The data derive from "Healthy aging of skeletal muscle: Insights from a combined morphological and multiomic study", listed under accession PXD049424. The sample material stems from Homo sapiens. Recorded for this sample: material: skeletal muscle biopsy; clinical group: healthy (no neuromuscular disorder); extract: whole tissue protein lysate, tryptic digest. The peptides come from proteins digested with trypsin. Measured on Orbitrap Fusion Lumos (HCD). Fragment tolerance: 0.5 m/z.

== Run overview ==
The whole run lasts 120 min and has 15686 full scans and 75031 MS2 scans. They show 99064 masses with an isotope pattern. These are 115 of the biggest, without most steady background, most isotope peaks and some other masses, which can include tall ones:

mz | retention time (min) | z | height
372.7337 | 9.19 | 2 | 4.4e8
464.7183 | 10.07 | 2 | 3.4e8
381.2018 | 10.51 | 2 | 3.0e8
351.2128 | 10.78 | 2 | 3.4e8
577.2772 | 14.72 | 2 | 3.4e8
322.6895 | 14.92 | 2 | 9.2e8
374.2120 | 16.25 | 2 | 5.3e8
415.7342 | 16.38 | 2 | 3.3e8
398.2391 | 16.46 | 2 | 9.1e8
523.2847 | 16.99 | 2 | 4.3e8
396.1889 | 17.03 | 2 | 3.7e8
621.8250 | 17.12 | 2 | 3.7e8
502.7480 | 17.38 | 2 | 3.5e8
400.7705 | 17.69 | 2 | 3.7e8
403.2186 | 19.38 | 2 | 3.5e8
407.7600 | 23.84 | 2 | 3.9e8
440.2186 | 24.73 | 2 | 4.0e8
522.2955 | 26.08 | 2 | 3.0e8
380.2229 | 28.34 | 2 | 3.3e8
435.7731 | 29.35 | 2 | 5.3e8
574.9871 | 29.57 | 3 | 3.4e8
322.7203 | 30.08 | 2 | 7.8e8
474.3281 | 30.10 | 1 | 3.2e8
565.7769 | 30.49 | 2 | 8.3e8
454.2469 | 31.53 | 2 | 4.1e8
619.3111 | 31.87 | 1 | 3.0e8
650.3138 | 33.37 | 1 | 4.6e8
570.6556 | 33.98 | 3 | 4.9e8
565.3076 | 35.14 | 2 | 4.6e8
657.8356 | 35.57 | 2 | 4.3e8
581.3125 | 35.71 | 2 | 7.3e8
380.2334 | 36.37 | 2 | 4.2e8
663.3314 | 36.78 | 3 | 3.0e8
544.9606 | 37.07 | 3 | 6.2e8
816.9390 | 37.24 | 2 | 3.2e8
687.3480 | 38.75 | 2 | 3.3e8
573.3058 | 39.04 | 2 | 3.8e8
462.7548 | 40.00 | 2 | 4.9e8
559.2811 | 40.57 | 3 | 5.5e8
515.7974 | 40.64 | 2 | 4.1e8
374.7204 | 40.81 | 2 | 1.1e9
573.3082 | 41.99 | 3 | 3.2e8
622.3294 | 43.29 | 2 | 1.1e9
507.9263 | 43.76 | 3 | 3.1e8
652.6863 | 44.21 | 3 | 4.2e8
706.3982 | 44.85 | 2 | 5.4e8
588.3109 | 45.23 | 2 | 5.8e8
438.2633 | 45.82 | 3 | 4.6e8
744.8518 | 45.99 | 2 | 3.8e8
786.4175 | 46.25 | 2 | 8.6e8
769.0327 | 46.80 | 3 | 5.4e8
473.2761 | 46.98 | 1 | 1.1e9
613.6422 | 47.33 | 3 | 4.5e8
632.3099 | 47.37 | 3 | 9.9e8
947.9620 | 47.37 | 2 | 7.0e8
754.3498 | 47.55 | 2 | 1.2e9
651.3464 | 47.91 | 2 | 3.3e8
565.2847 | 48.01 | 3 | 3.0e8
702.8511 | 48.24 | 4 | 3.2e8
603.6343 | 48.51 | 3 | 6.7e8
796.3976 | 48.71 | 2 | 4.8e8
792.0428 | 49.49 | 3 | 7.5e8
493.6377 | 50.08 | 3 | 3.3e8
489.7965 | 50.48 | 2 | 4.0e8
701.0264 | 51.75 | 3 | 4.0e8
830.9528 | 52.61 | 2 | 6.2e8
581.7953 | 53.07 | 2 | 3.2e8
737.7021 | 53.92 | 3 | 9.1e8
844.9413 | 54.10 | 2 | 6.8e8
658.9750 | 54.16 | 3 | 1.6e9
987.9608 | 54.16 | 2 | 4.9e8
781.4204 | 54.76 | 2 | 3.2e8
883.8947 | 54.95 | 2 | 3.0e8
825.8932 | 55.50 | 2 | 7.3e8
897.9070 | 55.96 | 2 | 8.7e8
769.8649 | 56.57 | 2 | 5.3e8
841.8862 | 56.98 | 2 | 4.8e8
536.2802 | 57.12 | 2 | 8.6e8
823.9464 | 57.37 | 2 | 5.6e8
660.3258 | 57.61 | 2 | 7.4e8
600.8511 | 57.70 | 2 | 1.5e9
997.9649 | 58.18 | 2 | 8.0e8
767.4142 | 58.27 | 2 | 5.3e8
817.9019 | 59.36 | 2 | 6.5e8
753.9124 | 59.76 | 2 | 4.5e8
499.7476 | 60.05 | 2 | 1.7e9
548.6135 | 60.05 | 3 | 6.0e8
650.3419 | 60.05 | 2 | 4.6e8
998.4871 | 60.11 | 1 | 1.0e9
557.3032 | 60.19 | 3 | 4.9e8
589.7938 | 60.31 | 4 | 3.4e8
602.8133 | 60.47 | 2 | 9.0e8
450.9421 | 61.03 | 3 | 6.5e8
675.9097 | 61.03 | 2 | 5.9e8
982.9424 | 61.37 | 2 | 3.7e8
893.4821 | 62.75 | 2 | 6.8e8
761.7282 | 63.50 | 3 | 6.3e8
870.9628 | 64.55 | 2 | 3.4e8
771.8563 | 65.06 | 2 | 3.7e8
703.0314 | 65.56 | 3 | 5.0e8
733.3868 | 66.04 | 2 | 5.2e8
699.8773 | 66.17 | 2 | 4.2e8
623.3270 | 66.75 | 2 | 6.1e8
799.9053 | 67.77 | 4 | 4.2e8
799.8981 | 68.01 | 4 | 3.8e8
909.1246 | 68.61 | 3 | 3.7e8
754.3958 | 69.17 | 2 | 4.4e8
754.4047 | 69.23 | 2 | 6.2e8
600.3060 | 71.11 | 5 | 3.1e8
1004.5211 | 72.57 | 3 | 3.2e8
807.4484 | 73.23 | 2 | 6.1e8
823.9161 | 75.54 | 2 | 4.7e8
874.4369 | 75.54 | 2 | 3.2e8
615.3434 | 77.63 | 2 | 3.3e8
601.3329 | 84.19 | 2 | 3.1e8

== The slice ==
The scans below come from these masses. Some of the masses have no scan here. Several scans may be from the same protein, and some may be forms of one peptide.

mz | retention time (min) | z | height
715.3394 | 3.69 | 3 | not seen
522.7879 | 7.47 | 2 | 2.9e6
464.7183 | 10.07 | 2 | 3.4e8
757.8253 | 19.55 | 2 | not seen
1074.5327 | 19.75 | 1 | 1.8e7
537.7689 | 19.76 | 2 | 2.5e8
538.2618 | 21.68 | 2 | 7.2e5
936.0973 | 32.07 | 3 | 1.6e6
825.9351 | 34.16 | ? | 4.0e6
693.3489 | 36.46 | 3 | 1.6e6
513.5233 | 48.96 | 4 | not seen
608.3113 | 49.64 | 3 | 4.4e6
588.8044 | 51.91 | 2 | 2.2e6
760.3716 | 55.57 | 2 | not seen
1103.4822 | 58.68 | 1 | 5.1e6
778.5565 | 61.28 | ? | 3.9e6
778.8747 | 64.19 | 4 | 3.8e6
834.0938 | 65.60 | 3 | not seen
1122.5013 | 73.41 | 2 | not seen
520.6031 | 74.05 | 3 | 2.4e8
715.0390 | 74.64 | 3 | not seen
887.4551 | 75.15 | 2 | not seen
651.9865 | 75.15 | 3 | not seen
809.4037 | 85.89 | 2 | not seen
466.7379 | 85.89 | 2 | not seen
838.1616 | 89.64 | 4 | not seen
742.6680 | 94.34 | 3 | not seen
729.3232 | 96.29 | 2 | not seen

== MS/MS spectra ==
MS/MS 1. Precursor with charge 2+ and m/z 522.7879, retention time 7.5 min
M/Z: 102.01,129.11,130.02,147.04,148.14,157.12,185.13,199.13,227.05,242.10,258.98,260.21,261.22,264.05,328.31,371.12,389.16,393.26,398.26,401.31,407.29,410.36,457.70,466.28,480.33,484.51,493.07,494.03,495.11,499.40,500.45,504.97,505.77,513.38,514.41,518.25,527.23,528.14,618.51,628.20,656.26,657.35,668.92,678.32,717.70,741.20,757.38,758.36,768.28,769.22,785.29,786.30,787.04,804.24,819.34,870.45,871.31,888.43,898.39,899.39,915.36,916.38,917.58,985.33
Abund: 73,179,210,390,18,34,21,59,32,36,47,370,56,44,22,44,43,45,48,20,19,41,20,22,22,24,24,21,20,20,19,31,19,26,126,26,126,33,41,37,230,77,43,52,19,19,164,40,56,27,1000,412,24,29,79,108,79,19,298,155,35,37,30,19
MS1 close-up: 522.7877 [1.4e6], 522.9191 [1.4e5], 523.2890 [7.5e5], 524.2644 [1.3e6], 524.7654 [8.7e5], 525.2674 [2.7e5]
Proposed sequence: RQLEEEIK - 0.99
Source protein: Myosin-2 (MYH2, Q9UKX2) (or a close relative)
Explained peaks: 147.04 y1 | 260.21 y2 | 389.16 y3 | 518.25 y4 | 888.43 y7 | 398.26 b3 | 527.23 b4 | 656.26 b5 | 785.29 b6 | 898.39 b7 | 130.02 y1-NH3 | 242.10 y2-H2O | 371.12 y3-H2O | 768.28 b6-NH3 | 757.38 a6 | 129.11 a1 or y1-H2O | 870.45 a7 or y7-H2O | 528.14 b4 M+1 | 657.35 b5 M+1 | 769.22 b6-NH3 M+1 | 786.30 b6 M+1 | 899.39 b7 M+1

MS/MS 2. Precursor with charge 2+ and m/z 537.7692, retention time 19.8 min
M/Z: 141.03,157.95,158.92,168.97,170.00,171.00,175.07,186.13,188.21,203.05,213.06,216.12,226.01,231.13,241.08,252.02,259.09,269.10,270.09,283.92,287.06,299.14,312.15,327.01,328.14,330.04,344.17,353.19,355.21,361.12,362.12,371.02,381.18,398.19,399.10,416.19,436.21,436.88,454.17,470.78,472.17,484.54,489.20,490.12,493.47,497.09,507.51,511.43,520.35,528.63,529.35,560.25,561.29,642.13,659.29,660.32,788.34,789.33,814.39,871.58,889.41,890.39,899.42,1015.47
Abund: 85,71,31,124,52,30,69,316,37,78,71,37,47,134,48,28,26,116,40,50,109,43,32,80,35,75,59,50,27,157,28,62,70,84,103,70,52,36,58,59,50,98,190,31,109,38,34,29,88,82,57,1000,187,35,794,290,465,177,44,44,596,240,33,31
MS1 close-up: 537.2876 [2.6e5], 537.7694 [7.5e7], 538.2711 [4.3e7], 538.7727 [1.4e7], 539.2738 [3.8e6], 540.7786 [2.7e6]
Proposed sequence: ANTEVAQWR - 0.99
Source protein: Myosin-2 (MYH2, Q9UKX2)
Explained peaks: 175.07 y1 | 361.12 y2 | 489.20 y3 | 560.25 y4 | 659.29 y5 | 788.34 y6 | 889.41 y7 | 186.13 b2 | 287.06 b3 | 416.19 b4 | 344.17 y2-NH3 | 472.17 y3-NH3 | 168.97 b2-NH3 | 269.10 b3-H2O | 398.19 b4-H2O | 399.10 b4-NH3 | 497.09 b5-H2O | 259.09 a3 | 528.63 p-H2O++ | 362.12 y2 M+1 | 490.12 y3 M+1 | 561.29 y4 M+1 | 660.32 y5 M+1 | 789.33 y6 M+1 | 890.39 y7 M+1

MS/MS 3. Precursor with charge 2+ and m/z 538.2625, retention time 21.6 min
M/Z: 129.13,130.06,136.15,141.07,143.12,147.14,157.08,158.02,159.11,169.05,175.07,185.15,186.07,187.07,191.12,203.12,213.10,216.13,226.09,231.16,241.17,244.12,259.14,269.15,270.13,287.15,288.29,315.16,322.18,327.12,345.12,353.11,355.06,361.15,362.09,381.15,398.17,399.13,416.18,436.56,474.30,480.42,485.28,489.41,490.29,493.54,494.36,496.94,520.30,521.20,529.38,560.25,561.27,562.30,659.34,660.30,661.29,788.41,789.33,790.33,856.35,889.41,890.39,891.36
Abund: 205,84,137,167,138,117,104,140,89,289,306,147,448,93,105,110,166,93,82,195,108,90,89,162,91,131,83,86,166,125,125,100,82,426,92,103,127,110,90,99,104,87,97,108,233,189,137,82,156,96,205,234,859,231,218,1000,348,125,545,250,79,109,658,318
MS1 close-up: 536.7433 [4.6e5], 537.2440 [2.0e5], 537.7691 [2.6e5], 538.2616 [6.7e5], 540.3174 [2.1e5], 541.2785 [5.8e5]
Against scan 2, this peptide measures about 0.99 Da heavier. The peaks in common include that scan's b2, b3, b4, y1 and y2.
Proposed sequence: ANTEVAQ(deam)WR - 0.95
Source protein: Myosin-2 (MYH2, Q9UKX2)
Explained peaks: 175.07 y1 | 361.15 y2 | 490.29 y3 | 561.27 y4 | 660.30 y5 | 789.33 y6 | 890.39 y7 | 186.07 b2 | 287.15 b3 | 416.18 b4 | 157.08 y1-H2O | 169.05 b2-NH3 | 269.15 b3-H2O | 398.17 b4-H2O | 259.14 a3 | 158.02 a2 or y1-NH3 | 529.38 p-H2O++ | 362.09 y2 M+1 | 562.30 y4 M+1 | 661.29 y5 M+1 | 790.33 y6 M+1 | 891.36 y7 M+1

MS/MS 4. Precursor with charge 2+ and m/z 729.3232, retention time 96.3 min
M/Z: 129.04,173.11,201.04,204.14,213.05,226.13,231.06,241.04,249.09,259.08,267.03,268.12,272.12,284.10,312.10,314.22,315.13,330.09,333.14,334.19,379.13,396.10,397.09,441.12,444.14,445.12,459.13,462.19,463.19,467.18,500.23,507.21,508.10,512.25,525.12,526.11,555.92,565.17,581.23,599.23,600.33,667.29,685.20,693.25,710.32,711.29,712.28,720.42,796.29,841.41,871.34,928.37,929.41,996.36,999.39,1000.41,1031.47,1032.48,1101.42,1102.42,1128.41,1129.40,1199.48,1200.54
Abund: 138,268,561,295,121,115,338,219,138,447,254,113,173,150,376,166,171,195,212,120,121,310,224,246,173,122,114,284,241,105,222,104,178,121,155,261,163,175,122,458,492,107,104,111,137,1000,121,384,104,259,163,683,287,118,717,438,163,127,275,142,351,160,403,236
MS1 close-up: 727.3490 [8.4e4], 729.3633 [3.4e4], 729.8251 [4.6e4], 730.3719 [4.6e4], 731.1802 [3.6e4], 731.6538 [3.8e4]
Proposed sequence: EEAEASLEHEEGK - 0.99
Source protein: Myosin-2 (MYH2, Q9UKX2) (or a close relative)
Explained peaks: 204.14 y2 | 333.14 y3 | 462.19 y4 | 599.23 y5 | 928.37 y8 | 999.39 y9 | 500.23 y9++ | 1128.41 y10 | 1199.48 y11 | 600.33 y11++ | 259.08 b2 | 330.09 b3 | 459.13 b4 | 996.36 b9 | 129.04 y1-H2O | 315.13 y3-H2O | 444.14 y4-H2O | 581.23 y5-H2O | 711.29 y6-NH3 | 241.04 b2-H2O | 312.10 b3-H2O | 441.12 b4-H2O | 512.25 b5-H2O | 231.06 a2 | 841.41 y7 or b8-H2O | 720.42 p-H2O++ | 929.41 y8 M+1 | 1000.41 y9 M+1 | 1129.40 y10 M+1 | 1200.54 y11 M+1

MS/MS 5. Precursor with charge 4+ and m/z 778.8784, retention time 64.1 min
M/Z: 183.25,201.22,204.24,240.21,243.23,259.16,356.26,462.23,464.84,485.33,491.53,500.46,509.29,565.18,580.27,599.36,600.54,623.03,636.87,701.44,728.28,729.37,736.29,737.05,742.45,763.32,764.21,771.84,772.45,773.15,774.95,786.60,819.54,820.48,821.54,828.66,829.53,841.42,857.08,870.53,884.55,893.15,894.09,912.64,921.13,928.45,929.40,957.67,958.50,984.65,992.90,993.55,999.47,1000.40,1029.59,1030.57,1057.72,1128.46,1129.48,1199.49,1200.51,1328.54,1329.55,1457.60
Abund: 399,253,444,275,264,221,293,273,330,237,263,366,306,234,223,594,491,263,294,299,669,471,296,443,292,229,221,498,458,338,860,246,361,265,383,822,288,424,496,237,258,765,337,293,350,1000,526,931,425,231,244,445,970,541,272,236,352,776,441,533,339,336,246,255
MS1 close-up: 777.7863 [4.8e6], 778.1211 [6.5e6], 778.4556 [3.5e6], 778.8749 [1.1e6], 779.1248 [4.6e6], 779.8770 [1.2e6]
Proposed sequence: KQVEQEKC(cam)ELQAALEEAEASLEHEEGK - 0.45; KQVEQEKC(cam)EIQAALEEAEASLEHEEGK - 0.45
Source protein: Myosin-2 (MYH2, Q9UKX2) (or a close relative)
Explained peaks, assuming the first: 204.24 y2 | 462.23 y4 | 599.36 y5 | 728.28 y6 | 841.42 y7 | 928.45 y8 | 464.84 y8++ | 999.47 y9 | 500.46 y9++ | 1128.46 y10 | 1199.49 y11 | 1328.54 y12 | 1457.60 y13 | 821.54 y15++ | 857.08 y16++ | 921.13 y17++ | 356.26 b3 | 485.33 b4 | 243.23 b4++ | 742.45 b6 | 870.53 b7 | 580.27 b9++ | 636.87 b10++ | 736.29 b12++ | 771.84 b13++ | 828.66 b14++ | 893.15 b15++ | 957.67 b16++ | 992.90 b17++ | 1057.72 b18++ | 240.21 b2-NH3 | 819.54 b14-H2O++ | 763.32 b13-NH3++ or b13-H2O++ | 929.40 y8 M+1 | 1000.40 y9 M+1 | 1129.48 y10 M+1 | 1200.51 y11 M+1 | 1329.55 y12 M+1

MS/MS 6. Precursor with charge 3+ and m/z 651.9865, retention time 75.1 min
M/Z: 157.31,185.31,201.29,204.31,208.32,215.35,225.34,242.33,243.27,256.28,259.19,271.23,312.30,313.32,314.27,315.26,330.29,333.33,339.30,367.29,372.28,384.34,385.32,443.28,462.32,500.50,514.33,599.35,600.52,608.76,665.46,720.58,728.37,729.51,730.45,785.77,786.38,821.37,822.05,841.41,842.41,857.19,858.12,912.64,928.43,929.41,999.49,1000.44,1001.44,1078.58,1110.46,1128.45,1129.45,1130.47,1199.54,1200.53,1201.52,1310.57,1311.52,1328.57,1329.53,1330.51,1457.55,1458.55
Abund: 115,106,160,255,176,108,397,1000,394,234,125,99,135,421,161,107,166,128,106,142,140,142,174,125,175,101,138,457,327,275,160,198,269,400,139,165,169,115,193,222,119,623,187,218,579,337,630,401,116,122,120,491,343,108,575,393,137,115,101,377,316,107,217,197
Proposed sequence: LQAALEEAEASLEHEEGK - 0.50; IQAALEEAEASLEHEEGK - 0.50
Source protein: Myosin-2 (MYH2, Q9UKX2) (or a close relative)
Explained peaks, assuming the first: 204.31 y2 | 333.33 y3 | 462.32 y4 | 599.35 y5 | 728.37 y6 | 841.41 y7 | 928.43 y8 | 999.49 y9 | 500.50 y9++ | 1128.45 y10 | 1199.54 y11 | 1328.57 y12 | 1457.55 y13 | 729.51 y13++ | 785.77 y14++ | 821.37 y15++ | 857.19 y16++ | 242.33 b2 | 313.32 b3 | 157.31 b3++ | 384.34 b4 | 367.29 b4-NH3 | 842.41 y7 M+1 | 929.41 y8 M+1 | 1000.44 y9 M+1 | 1129.45 y10 M+1 | 1200.53 y11 M+1 | 1329.53 y12 M+1 | 1458.55 y13 M+1

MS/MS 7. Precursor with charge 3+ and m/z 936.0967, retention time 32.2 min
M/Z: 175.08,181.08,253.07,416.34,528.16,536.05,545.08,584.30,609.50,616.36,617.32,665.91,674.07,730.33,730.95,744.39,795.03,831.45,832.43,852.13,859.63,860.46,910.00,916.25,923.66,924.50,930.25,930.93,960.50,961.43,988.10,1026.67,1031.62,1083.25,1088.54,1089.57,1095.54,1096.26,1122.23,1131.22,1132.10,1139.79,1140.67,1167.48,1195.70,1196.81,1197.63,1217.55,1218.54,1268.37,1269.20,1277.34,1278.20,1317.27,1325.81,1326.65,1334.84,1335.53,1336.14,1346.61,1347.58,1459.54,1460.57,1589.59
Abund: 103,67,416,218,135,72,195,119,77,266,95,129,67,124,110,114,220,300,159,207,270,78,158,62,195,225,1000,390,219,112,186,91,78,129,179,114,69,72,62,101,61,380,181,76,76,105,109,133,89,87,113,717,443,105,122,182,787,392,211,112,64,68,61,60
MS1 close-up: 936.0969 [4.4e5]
Proposed sequence: HDC(cam)DLLREQYEEEQESKAELQR isolated at M+1 - 0.90
Source protein: Myosin-2 (MYH2, Q9UKX2)
Explained peaks: 175.08 y1 | 616.36 y5 | 744.39 y6 | 831.45 y7 | 960.50 y8 | 1088.54 y9 | 1217.55 y10 | 609.50 y10++ | 1346.61 y11 | 674.07 y11++ | 1026.67 y16++ | 1083.25 y17++ | 1139.79 y18++ | 1277.34 y20++ | 1334.84 y21++ | 253.07 b2 | 528.16 b4 | 1167.48 b9 | 584.30 b9++ | 665.91 b10++ | 1459.54 b11 | 730.33 b11++ | 795.03 b12++ | 859.63 b13++ | 923.66 b14++ | 988.10 b15++ | 1031.62 b16++ | 1095.54 b17++ | 1195.70 b19++ | 1325.81 y21-H2O++ | 416.34 y3 or y7++ | 617.32 y5 M+1 | 832.43 y7 M+1 | 961.43 y8 M+1 | 1089.57 y9 M+1 | 1218.54 y10 M+1 | 1347.58 y11 M+1 | 1460.57 b11 M+1

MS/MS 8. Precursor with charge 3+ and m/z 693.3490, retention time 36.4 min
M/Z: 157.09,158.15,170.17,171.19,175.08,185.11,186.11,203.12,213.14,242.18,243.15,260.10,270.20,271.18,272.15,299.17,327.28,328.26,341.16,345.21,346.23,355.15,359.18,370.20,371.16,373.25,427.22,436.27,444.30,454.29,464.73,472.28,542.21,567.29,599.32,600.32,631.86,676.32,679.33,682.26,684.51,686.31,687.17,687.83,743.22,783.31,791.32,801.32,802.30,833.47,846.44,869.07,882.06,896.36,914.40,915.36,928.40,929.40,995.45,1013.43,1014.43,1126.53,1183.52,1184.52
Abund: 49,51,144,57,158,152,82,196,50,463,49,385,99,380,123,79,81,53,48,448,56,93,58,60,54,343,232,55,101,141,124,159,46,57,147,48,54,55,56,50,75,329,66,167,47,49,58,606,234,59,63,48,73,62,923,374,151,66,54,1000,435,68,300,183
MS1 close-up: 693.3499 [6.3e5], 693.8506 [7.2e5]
Proposed sequence: NALAHALQSSRHDC(cam)DLLR isolated at M+1 - 0.80; NALAHALQSSR(cit)HDC(cam)DLLR - 0.05
Source protein: Myosin-2 (MYH2, Q9UKX2) (or a close relative)
Explained peaks, assuming the first: 175.08 y1 | 676.32 y5 | 791.32 y6 | 928.40 y7 | 464.73 y7++ | 299.17 b3 | 370.20 b4 | 157.09 y1-H2O | 270.20 y2-H2O | 271.18 a3 | 929.40 y7 M+1

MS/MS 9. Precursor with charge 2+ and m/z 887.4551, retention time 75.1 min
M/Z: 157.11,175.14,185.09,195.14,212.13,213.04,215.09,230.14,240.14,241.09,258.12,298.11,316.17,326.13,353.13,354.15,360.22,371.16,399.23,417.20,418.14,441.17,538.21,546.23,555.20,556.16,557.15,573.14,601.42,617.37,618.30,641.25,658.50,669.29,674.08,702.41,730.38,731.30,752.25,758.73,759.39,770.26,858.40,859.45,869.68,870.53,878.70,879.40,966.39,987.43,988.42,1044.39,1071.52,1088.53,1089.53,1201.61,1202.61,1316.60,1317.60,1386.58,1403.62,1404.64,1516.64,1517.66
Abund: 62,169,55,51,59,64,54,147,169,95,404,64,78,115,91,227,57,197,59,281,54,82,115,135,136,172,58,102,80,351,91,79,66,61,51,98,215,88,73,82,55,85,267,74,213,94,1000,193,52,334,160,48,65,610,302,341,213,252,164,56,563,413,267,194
Proposed sequence: QEISDLTEQIAEGGKR - 0.99
Source protein: Myosin-2 (MYH2, Q9UKX2) (or a close relative)
Explained peaks: 175.14 y1 | 360.22 y3 | 417.20 y4 | 546.23 y5 | 617.37 y6 | 730.38 y7 | 858.40 y8 | 987.43 y9 | 1088.53 y10 | 1201.61 y11 | 601.42 y11++ | 1316.60 y12 | 1403.62 y13 | 702.41 y13++ | 1516.64 y14 | 758.73 y14++ | 258.12 b2 | 371.16 b3 | 573.14 b5 | 1044.39 b9 | 157.11 y1-H2O | 399.23 y4-H2O | 1071.52 y10-NH3 | 240.14 b2-H2O | 353.13 b3-H2O | 354.15 b3-NH3 | 441.17 b4-NH3 | 555.20 b5-H2O | 556.16 b5-NH3 | 669.29 b6-NH3 | 770.26 b7-NH3 | 230.14 a2 | 759.39 a7 | 878.70 p-H2O++ | 879.40 p-NH3++ | 418.14 y4 M+1 | 557.15 b5-NH3 M+1 | 618.30 y6 M+1 | 731.30 y7 M+1 | 859.45 y8 M+1 | 988.42 y9 M+1 | 1089.53 y10 M+1 | 1202.61 y11 M+1 | 1317.60 y12 M+1 | 1404.64 y13 M+1 | 1517.66 y14 M+1

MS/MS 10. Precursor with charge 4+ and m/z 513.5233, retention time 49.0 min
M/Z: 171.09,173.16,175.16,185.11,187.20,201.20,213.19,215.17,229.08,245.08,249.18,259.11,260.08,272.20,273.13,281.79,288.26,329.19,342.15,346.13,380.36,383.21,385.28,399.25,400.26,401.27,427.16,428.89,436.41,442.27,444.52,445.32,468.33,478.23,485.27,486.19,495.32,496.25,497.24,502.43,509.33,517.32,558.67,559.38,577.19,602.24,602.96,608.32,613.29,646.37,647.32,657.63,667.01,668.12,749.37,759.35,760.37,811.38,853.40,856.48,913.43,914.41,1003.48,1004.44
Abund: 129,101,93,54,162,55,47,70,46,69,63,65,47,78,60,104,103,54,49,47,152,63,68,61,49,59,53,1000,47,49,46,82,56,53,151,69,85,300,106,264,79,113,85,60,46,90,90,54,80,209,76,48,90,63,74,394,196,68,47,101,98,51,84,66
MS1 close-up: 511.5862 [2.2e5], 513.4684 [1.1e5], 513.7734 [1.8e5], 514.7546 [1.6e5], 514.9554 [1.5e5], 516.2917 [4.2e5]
Proposed sequence: IKNAYEESLDQ(deam)LETLKR - 0.90
Source protein: Myosin-2 (MYH2, Q9UKX2) (or a close relative)
Explained peaks: 175.16 y1 | 517.32 y4 | 259.11 y4++ | 646.37 y5 | 759.35 y6 | 380.36 y6++ | 1003.48 y8 | 502.43 y8++ | 558.67 y9++ | 602.24 y10++ | 667.01 y11++ | 427.16 b4 | 468.33 b8++ | 647.32 y5 M+1 | 760.37 y6 M+1 | 1004.44 y8 M+1

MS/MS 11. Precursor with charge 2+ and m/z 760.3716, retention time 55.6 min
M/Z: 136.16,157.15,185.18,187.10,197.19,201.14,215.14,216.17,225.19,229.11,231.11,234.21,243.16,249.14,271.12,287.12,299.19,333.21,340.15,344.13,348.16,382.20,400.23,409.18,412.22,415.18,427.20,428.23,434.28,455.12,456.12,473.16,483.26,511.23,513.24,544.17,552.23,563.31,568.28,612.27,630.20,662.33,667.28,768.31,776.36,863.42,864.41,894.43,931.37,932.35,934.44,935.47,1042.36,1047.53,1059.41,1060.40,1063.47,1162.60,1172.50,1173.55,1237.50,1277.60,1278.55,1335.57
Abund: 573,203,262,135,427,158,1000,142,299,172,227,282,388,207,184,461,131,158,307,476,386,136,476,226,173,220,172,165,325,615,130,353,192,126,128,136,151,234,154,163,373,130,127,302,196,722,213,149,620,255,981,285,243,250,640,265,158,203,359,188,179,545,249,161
Proposed sequence: EIDDLASNVETVSK - 0.90
Source protein: Myosin-2 (MYH2, Q9UKX2)
Explained peaks: 234.21 y2 | 333.21 y3 | 434.28 y4 | 563.31 y5 | 662.33 y6 | 776.36 y7 | 863.42 y8 | 934.44 y9 | 1047.53 y10 | 1162.60 y11 | 1277.60 y12 | 243.16 b2 | 473.16 b4 | 225.19 b2-H2O | 340.15 b3-H2O | 455.12 b4-H2O | 568.28 b5-H2O | 215.14 a2 | 456.12 b4-H2O M+1 | 864.41 y8 M+1 | 935.47 y9 M+1 | 1278.55 y12 M+1

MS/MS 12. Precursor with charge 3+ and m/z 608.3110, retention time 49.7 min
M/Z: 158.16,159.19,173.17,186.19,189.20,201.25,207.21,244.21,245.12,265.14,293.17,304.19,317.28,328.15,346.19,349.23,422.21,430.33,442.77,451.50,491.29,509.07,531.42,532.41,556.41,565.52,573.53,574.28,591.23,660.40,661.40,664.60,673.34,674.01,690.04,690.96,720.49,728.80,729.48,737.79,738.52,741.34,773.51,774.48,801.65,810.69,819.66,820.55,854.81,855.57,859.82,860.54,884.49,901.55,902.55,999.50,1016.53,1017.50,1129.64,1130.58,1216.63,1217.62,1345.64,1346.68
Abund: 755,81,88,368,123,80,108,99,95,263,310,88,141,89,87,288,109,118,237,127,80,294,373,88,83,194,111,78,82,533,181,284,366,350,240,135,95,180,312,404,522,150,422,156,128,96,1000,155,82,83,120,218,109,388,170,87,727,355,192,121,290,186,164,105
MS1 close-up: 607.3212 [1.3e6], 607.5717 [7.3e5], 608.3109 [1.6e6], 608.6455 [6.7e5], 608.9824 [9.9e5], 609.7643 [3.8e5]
Proposed sequence: NAYEESLDQLETLKR(me) - 0.70; NAYEESLDQLETLK(me)R - 0.20
Source protein: Myosin-2 (MYH2, Q9UKX2) (or a close relative)
Explained peaks, assuming the first: 189.20 y1 | 317.28 y2 | 430.33 y3 | 531.42 y4 | 660.40 y5 | 773.51 y6 | 901.55 y7 | 451.50 y7++ | 1016.53 y8 | 509.07 y8++ | 1129.64 y9 | 565.52 y9++ | 1216.63 y10 | 1345.64 y11 | 673.34 y11++ | 737.79 y12++ | 819.66 y13++ | 854.81 y14++ | 186.19 b2 | 349.23 b3 | 884.49 y7-NH3 | 999.50 y8-NH3 | 556.41 y9-H2O++ | 158.16 a2 | 532.41 y4 M+1 | 661.40 y5 M+1 | 774.48 y6 M+1 | 902.55 y7 M+1 | 1017.50 y8 M+1 | 1130.58 y9 M+1 | 1217.62 y10 M+1 | 1346.68 y11 M+1

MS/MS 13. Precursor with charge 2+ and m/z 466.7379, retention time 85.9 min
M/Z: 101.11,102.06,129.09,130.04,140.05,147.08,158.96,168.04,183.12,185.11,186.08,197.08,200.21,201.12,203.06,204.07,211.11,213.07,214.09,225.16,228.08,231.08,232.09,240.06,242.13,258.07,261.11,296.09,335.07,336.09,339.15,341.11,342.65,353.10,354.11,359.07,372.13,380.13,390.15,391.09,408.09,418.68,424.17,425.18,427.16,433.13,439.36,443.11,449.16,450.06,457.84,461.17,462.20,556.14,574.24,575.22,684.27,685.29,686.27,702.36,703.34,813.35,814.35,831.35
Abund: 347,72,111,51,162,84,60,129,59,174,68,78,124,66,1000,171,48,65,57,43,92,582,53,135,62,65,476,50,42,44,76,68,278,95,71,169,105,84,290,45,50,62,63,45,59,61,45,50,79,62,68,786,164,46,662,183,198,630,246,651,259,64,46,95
Proposed sequence: TEQIAEGGK - 0.99
Source protein: Myosin-2 (MYH2, Q9UKX2) (or a close relative)
Explained peaks: 147.08 y1 | 204.07 y2 | 261.11 y3 | 390.15 y4 | 461.17 y5 | 574.24 y6 | 702.36 y7 | 831.35 y8 | 231.08 b2 | 359.07 b3 | 129.09 y1-H2O | 372.13 y4-H2O | 443.11 y5-H2O | 684.27 y7-H2O | 685.29 y7-NH3 | 342.65 y7-H2O++ | 813.35 y8-H2O | 213.07 b2-H2O | 341.11 b3-H2O | 203.06 a2 | 391.09 y4 M+1 | 462.20 y5 M+1 | 575.22 y6 M+1 | 686.27 y7-NH3 M+1 | 703.34 y7 M+1

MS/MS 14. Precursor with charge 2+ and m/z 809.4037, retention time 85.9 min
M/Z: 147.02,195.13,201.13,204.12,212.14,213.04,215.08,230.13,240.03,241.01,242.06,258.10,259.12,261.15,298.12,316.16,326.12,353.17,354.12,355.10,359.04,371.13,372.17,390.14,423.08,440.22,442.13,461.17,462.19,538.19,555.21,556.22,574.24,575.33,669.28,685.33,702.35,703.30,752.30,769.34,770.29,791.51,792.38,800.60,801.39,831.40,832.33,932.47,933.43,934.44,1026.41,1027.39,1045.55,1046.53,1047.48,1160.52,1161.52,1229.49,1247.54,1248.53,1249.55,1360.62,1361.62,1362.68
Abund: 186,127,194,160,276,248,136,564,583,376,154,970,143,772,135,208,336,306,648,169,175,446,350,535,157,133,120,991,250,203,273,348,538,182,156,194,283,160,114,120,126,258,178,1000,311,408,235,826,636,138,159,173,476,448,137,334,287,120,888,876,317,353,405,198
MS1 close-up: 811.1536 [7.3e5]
Against scan 9, the neutral mass is about 156.10 Da lighter. The peaks in common include scan 9's b2 and b3. Moved by the same mass: that scan's y3 to 204.12 (y2 here), y4 to 261.15 (y3 here), y5 to 390.14 (y4 here), y6 to 461.17 (y5 here), y7 to 574.24 (y6 here).
Proposed sequence: QEISDLTEQIAEGGK - 0.99
Source protein: Myosin-2 (MYH2, Q9UKX2) (or a close relative)
Explained peaks: 147.02 y1 | 204.12 y2 | 261.15 y3 | 390.14 y4 | 461.17 y5 | 574.24 y6 | 702.35 y7 | 831.40 y8 | 932.47 y9 | 1045.55 y10 | 1160.52 y11 | 1247.54 y12 | 1360.62 y13 | 258.10 b2 | 371.13 b3 | 685.33 y7-NH3 | 1229.49 y12-H2O | 240.03 b2-H2O | 353.17 b3-H2O | 354.12 b3-NH3 | 440.22 b4-H2O | 555.21 b5-H2O | 669.28 b6-NH3 | 769.34 b7-H2O | 770.29 b7-NH3 | 1026.41 b9-H2O | 1027.39 b9-NH3 | 230.13 a2 | 556.22 b5-NH3 or y6-H2O | 800.60 p-H2O++ | 355.10 b3-NH3 M+1 | 462.19 y5 M+1 | 575.33 y6 M+1 | 703.30 y7 M+1 | 832.33 y8 M+1 | 1161.52 y11 M+1 | 1248.53 y12 M+1

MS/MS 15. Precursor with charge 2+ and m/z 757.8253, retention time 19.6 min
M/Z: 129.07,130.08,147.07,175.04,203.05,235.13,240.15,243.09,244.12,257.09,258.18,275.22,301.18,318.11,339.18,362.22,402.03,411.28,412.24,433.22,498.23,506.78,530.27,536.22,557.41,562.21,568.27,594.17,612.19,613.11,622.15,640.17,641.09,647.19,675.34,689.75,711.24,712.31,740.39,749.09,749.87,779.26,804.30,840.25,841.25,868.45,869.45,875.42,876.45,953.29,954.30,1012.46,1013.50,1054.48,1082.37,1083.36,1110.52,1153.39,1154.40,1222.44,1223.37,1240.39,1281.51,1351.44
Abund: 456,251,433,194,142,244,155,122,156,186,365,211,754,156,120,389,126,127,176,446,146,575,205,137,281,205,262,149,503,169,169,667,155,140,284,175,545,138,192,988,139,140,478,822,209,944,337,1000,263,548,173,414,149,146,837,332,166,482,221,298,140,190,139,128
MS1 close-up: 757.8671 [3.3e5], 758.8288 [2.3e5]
Proposed sequence: C(pyrocam)EETHAELEASQK - 0.70
Source protein: Myosin-2 (MYH2, Q9UKX2) (or a close relative), if the peptide is right
Explained peaks: 147.07 y1 | 275.22 y2 | 362.22 y3 | 433.22 y4 | 562.21 y5 | 675.34 y6 | 804.30 y7 | 875.42 y8 | 1012.46 y9 | 506.78 y9++ | 557.41 y10++ | 402.03 b3 | 640.17 b5 | 711.24 b6 | 840.25 b7 | 953.29 b8 | 1082.37 b9 | 1153.39 b10 | 1240.39 b11 | 129.07 y1-H2O | 257.09 y2-H2O | 622.15 b5-H2O | 1222.44 b11-H2O | 1351.44 b12-NH3 | 612.19 a5 | 749.09 p-H2O++ | 641.09 b5 M+1 | 712.31 b6 M+1 | 841.25 b7 M+1 | 876.45 y8 M+1 | 954.30 b8 M+1 | 1013.50 y9 M+1 | 1083.36 b9 M+1 | 1154.40 b10 M+1 | 1223.37 b11-H2O M+1

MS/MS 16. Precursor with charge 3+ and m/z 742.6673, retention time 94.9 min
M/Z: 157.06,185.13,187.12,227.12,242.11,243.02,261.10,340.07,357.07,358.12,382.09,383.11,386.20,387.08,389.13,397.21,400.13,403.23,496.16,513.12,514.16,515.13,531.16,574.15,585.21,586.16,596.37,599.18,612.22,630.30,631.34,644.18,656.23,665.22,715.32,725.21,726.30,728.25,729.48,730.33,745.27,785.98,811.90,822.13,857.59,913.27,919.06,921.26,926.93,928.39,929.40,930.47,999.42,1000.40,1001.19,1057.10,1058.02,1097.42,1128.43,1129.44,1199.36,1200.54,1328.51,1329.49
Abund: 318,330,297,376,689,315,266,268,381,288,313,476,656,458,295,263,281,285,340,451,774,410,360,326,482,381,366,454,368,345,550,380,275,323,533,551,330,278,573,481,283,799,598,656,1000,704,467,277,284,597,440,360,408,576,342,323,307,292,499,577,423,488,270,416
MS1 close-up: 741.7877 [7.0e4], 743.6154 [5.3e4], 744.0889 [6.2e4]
Proposed sequence: C(pyrocam)ELQAALEEAEASLEHEEGK - 0.35; C(pyrocam)EIQAALEEAEASLEHEEGK - 0.35
Source protein: Myosin-2 (MYH2, Q9UKX2) (or a close relative), if the peptide is right
Explained peaks, assuming the first: 599.18 y5 | 728.25 y6 | 928.39 y8 | 999.42 y9 | 1128.43 y10 | 1328.51 y12 | 665.22 y12++ | 729.48 y13++ | 785.98 y14++ | 921.26 y17++ | 386.20 b3 | 514.16 b4 | 585.21 b5 | 656.23 b6 | 187.12 y2-NH3 | 496.16 b4-H2O | 929.40 y8 M+1

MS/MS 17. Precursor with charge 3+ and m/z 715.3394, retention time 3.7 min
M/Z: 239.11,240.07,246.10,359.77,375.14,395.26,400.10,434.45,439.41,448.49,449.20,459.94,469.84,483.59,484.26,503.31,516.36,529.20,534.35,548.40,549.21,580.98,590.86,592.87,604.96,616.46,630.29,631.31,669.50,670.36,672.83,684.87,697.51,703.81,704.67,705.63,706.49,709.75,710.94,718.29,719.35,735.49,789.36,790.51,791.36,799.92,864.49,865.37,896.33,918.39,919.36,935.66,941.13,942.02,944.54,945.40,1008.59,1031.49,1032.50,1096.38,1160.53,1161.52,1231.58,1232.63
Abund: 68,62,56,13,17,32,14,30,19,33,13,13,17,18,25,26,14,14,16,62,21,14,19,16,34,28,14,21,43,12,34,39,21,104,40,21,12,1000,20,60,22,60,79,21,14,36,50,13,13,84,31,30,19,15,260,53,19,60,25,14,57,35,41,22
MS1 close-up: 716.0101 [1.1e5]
Proposed sequence: QKC(cam)EETHAELEASQKEAR - 0.99
Source protein: Myosin-2 (MYH2, Q9UKX2)
Explained peaks: 246.10 y2 | 503.31 y4 | 631.31 y5 | 718.29 y6 | 789.36 y7 | 395.26 y7++ | 918.39 y8 | 1031.49 y9 | 1160.53 y10 | 1231.58 y11 | 616.46 y11++ | 684.87 y12++ | 735.49 y13++ | 799.92 y14++ | 864.49 y15++ | 944.54 y16++ | 239.11 b2-H2O | 719.35 y6 M+1 | 790.51 y7 M+1 | 919.36 y8 M+1 | 1032.50 y9 M+1 | 1161.52 y10 M+1 | 1232.63 y11 M+1

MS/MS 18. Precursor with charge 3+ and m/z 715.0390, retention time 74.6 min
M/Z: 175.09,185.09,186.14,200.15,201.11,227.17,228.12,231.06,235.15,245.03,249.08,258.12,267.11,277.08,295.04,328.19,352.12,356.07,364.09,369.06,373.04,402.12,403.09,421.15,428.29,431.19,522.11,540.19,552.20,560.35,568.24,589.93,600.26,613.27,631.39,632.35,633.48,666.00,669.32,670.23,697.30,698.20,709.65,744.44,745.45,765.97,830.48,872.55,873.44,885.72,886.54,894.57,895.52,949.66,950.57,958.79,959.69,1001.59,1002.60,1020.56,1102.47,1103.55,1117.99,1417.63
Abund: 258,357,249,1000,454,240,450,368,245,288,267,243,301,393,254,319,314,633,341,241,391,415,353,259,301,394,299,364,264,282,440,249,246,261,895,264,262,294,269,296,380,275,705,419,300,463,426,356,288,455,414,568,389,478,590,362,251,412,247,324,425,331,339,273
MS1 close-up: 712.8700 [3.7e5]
Proposed sequence: NLQQEISDLTEQIAEGGK(me)R - 0.80
Source protein: Myosin-2 (MYH2, Q9UKX2) (or a close relative), if the peptide is right
Explained peaks: 175.09 y1 | 431.19 y4 | 560.35 y5 | 631.39 y6 | 744.44 y7 | 872.55 y8 | 1001.59 y9 | 1102.47 y10 | 552.20 y10++ | 666.00 y12++ | 1417.63 y13 | 709.65 y13++ | 765.97 y14++ | 830.48 y15++ | 894.57 y16++ | 958.79 y17++ | 228.12 b2 | 356.07 b3 | 613.27 b5 | 885.72 b16++ | 200.15 a2 | 328.19 a3 | 632.35 y6 M+1 | 1002.60 y9 M+1 | 1103.55 y10 M+1

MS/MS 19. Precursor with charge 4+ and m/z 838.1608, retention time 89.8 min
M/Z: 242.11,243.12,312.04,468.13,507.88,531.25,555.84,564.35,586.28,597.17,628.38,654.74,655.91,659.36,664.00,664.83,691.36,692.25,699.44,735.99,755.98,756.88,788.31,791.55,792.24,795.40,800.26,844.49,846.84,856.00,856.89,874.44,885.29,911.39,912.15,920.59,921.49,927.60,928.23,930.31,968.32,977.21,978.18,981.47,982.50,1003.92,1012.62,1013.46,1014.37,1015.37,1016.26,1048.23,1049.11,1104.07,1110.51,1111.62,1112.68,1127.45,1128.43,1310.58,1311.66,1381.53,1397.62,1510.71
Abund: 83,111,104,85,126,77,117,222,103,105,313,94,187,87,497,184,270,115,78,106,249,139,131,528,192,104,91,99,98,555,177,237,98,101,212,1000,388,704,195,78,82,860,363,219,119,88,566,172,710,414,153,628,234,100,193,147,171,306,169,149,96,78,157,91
Proposed sequence: (pyro)-QVEQEKC(cam)ELQAALEEAEASLEHEEGKILR - 0.50; (pyro)-QVEQEKC(cam)EIQAALEEAEASLEHEEGKILR - 0.50
Source protein: Myosin-2 (MYH2, Q9UKX2) (or a close relative)
Explained peaks, assuming the first: 586.28 y5 | 844.49 y7 | 981.47 y8 | 1110.51 y9 | 1310.58 y11 | 655.91 y11++ | 1381.53 y12 | 691.36 y12++ | 791.55 y14++ | 856.00 y15++ | 977.21 y17++ | 1012.62 y18++ | 1048.23 y19++ | 468.13 b4 | 597.17 b5 | 885.29 b7 | 1014.37 b8 | 507.88 b8++ | 1127.45 b9 | 564.35 b9++ | 628.38 b10++ | 664.00 b11++ | 1397.62 b12 | 699.44 b12++ | 312.04 a3 | 755.98 b13++ or y13++ | 911.39 b16-H2O++ or y16-H2O++ | 920.59 y16++ or b16++ | 1510.71 y13 or b13 | 982.50 y8 M+1 | 1015.37 b8 M+1 | 1111.62 y9 M+1 | 1128.43 b9 M+1 | 1311.66 y11 M+1

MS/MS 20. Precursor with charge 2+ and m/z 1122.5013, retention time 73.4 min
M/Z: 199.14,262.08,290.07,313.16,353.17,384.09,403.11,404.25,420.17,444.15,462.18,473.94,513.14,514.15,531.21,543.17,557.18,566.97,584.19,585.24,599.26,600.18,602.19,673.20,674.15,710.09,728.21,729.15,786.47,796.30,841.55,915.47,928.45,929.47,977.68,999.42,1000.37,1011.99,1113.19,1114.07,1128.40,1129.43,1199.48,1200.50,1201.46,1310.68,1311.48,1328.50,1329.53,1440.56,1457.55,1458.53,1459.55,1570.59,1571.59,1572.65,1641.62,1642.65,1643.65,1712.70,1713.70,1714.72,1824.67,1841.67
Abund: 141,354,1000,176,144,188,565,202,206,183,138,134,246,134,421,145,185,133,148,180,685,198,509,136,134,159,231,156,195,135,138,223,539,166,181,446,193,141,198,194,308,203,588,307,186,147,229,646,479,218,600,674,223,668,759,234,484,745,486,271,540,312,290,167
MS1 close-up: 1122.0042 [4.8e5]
Proposed sequence: C(cam)ELQAALEEAEASLEHEEGK isolated at M+1 - 0.40
Source protein: Myosin-2 (MYH2, Q9UKX2) (or a close relative), if the peptide is right
Explained peaks: 462.18 y4 | 599.26 y5 | 728.21 y6 | 928.45 y8 | 999.42 y9 | 1128.40 y10 | 1199.48 y11 | 1328.50 y12 | 1457.55 y13 | 1570.59 y14 | 1641.62 y15 | 1712.70 y16 | 977.68 y18++ | 290.07 b2 | 403.11 b3 | 531.21 b4 | 602.19 b5 | 673.20 b6 | 786.47 b7 | 915.47 b8 | 444.15 y4-H2O | 1311.48 y12-NH3 | 1440.56 y13-NH3 | 513.14 b4-H2O | 584.19 b5-H2O | 585.24 b5-NH3 | 262.08 a2 | 1113.19 p-H2O++ | 404.25 b3 M+1 | 600.18 y5 M+1 | 929.47 y8 M+1 | 1000.37 y9 M+1 | 1129.43 y10 M+1 | 1200.50 y11 M+1 | 1329.53 y12 M+1 | 1458.53 y13 M+1 | 1571.59 y14 M+1

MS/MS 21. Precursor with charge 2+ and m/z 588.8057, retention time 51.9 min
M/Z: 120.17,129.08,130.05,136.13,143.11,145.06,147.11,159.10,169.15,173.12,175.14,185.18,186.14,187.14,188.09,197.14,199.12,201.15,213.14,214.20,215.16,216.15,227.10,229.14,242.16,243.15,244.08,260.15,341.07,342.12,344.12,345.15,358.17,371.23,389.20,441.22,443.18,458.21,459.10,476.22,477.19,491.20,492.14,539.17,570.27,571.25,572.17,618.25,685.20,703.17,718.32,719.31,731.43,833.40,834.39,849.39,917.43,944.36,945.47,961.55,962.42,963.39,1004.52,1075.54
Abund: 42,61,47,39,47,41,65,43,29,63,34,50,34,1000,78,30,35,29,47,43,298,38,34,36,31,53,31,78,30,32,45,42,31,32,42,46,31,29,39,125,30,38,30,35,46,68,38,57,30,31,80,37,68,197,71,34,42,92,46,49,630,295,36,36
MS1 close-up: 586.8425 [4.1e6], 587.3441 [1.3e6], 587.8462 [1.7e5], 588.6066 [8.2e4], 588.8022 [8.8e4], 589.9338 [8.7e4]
Proposed sequence: TLEDQ(deam)LSELK - 0.50; TLEDQ(deam)LSEIK - 0.50
Source protein: Myosin-2 (MYH2, Q9UKX2) (or a close relative)
Explained peaks, assuming the first: 147.11 y1 | 260.15 y2 | 389.20 y3 | 476.22 y4 | 718.32 y6 | 833.40 y7 | 962.42 y8 | 1075.54 y9 | 215.16 b2 | 344.12 b3 | 459.10 b4 | 917.43 b8 | 129.08 y1-H2O | 242.16 y2-H2O | 243.15 y2-NH3 | 371.23 y3-H2O | 458.21 y4-H2O | 944.36 y8-H2O | 197.14 b2-H2O | 441.22 b4-H2O | 570.27 b5-H2O | 187.14 a2 | 477.19 y4 M+1 | 719.31 y6 M+1 | 834.39 y7 M+1 | 963.39 y8 M+1

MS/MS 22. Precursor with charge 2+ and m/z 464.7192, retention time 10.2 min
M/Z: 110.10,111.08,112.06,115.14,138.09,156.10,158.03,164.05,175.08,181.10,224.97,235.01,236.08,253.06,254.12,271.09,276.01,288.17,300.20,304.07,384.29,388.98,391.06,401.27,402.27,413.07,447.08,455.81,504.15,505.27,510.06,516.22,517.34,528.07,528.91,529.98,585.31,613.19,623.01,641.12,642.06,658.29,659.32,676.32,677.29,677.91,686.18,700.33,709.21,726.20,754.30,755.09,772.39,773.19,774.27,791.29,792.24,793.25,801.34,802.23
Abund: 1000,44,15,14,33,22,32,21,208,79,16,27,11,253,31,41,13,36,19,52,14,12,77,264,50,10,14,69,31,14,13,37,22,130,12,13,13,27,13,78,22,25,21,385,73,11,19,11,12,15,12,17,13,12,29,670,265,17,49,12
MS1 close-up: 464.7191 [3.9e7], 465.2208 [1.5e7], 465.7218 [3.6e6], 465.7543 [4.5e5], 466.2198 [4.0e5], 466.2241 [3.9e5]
Proposed sequence: HDC(cam)DLLR - 0.99
Source protein: Myosin-2 (MYH2, Q9UKX2) (or a close relative)
Explained peaks: 175.08 y1 | 288.17 y2 | 401.27 y3 | 516.22 y4 | 676.32 y5 | 791.29 y6 | 253.06 b2 | 528.07 b4 | 641.12 b5 | 158.03 y1-NH3 | 271.09 y2-NH3 | 658.29 y5-H2O | 774.27 y6-NH3 | 235.01 b2-H2O | 613.19 a5 | 455.81 p-H2O++ | 402.27 y3 M+1 | 528.91 b4 M+1 | 642.06 b5 M+1 | 677.29 y5 M+1 | 792.24 y6 M+1

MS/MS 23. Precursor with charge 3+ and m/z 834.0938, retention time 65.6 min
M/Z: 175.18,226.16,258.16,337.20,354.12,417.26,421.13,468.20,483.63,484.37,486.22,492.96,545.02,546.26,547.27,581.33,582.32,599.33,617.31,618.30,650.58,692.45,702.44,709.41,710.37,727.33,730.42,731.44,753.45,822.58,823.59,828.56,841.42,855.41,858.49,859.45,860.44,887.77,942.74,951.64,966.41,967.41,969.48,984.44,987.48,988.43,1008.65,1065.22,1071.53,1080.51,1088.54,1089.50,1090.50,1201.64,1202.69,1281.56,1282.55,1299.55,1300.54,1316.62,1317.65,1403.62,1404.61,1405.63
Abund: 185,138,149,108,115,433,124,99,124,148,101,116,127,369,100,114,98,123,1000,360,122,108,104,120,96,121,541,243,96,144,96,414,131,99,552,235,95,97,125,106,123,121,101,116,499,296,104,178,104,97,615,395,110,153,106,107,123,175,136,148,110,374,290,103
Against scan 9, this peptide measures about 726.36 Da heavier. The peaks in common include scan 9's y7, y8, y9, y10, y11, y12, y13 and y13++. Moved by the same mass: scan 9's b2 to 984.44 (b8 here), b5 to 1299.55 (b11 here).
Proposed sequence: ENKNLQQEISDLTEQIAEGGKR - 0.99
Source protein: Myosin-2 (MYH2, Q9UKX2) (or a close relative)
Explained peaks: 175.18 y1 | 417.26 y4 | 546.26 y5 | 617.31 y6 | 730.42 y7 | 858.49 y8 | 987.48 y9 | 1088.54 y10 | 1201.64 y11 | 1316.62 y12 | 1403.62 y13 | 702.44 y13++ | 887.77 y16++ | 951.64 y17++ | 1065.22 y19++ | 486.22 b4 | 599.33 b5 | 727.33 b6 | 855.41 b7 | 984.44 b8 | 492.96 b8++ | 1299.55 b11 | 650.58 b11++ | 841.42 y8-NH3 | 354.12 b3-H2O | 468.20 b4-H2O | 581.33 b5-H2O | 709.41 b6-H2O | 966.41 b8-H2O | 1080.51 b9-NH3 | 1281.56 b11-H2O | 942.74 b16++ or y17-H2O++ | 547.27 y5 M+1 | 618.30 y6 M+1 | 731.44 y7 M+1 | 859.45 y8 M+1 | 988.43 y9 M+1 | 1089.50 y10 M+1 | 1202.69 y11 M+1 | 1300.54 b11 M+1 | 1317.65 y12 M+1 | 1404.61 y13 M+1

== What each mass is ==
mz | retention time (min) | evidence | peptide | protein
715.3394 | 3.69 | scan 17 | QKC(cam)EETHAELEASQKEAR | MYH2
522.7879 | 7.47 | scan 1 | RQLEEEIK | MYH2 (or a close relative)
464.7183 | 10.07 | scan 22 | HDC(cam)DLLR | MYH2 (or a close relative)
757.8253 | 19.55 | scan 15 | C(pyrocam)EETHAELEASQK (uncertain) | MYH2 (or a close relative), if the peptide is right
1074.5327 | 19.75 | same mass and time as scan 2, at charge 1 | ANTEVAQWR | MYH2
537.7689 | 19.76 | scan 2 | ANTEVAQWR | MYH2
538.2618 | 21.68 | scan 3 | ANTEVAQ(deam)WR | MYH2
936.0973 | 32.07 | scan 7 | HDC(cam)DLLREQYEEEQESKAELQR isolated at M+1 | MYH2
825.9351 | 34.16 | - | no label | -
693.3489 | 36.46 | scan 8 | NALAHALQSSRHDC(cam)DLLR isolated at M+1 (uncertain) | MYH2 (or a close relative)
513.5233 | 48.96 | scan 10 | IKNAYEESLDQ(deam)LETLKR | MYH2 (or a close relative)
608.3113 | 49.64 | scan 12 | NAYEESLDQLETLKR(me) (site uncertain) | MYH2 (or a close relative)
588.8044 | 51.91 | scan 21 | TLEDQ(deam)LSELK (I or L uncertain) | MYH2 (or a close relative)
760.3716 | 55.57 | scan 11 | EIDDLASNVETVSK | MYH2
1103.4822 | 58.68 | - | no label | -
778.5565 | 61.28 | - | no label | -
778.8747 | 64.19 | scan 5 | KQVEQEKC(cam)ELQAALEEAEASLEHEEGK (I or L uncertain) | MYH2 (or a close relative)
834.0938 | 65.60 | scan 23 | ENKNLQQEISDLTEQIAEGGKR | MYH2 (or a close relative)
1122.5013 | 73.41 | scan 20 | C(cam)ELQAALEEAEASLEHEEGK isolated at M+1 (only a guess) | MYH2 (or a close relative), if the peptide is right
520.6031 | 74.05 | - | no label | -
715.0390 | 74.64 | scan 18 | NLQQEISDLTEQIAEGGK(me)R (uncertain) | MYH2 (or a close relative), if the peptide is right
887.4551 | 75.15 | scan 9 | QEISDLTEQIAEGGKR | MYH2 (or a close relative)
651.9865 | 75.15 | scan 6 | LQAALEEAEASLEHEEGK (I or L uncertain) | MYH2 (or a close relative)
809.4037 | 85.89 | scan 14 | QEISDLTEQIAEGGK | MYH2 (or a close relative)
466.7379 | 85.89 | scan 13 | TEQIAEGGK | MYH2 (or a close relative)
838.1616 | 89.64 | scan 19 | (pyro)-QVEQEKC(cam)ELQAALEEAEASLEHEEGKILR (I or L uncertain) | MYH2 (or a close relative)
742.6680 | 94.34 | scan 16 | C(pyrocam)ELQAALEEAEASLEHEEGK (only a guess) | MYH2 (or a close relative), if the peptide is right
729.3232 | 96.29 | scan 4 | EEAEASLEHEEGK | MYH2 (or a close relative)

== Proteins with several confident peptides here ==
- Scans 1, 2, 3, 4, 5, 6, 7, 8, 9, 10, 11, 12, 13, 14, 17, 19, 21, 22 and 23: 18 peptides of Myosin-2 (MYH2, Q9UKX2). These scans cover residues 1233-1246, 1257-1266, 1323-1330, 1333-1365, 1370-1378, 1464-1481, 1490-1528 and 1537-1566 of its 1941 residues. 14 of the peptides could also come from a close relative. Scans 15, 16, 18 and 20 may belong here too.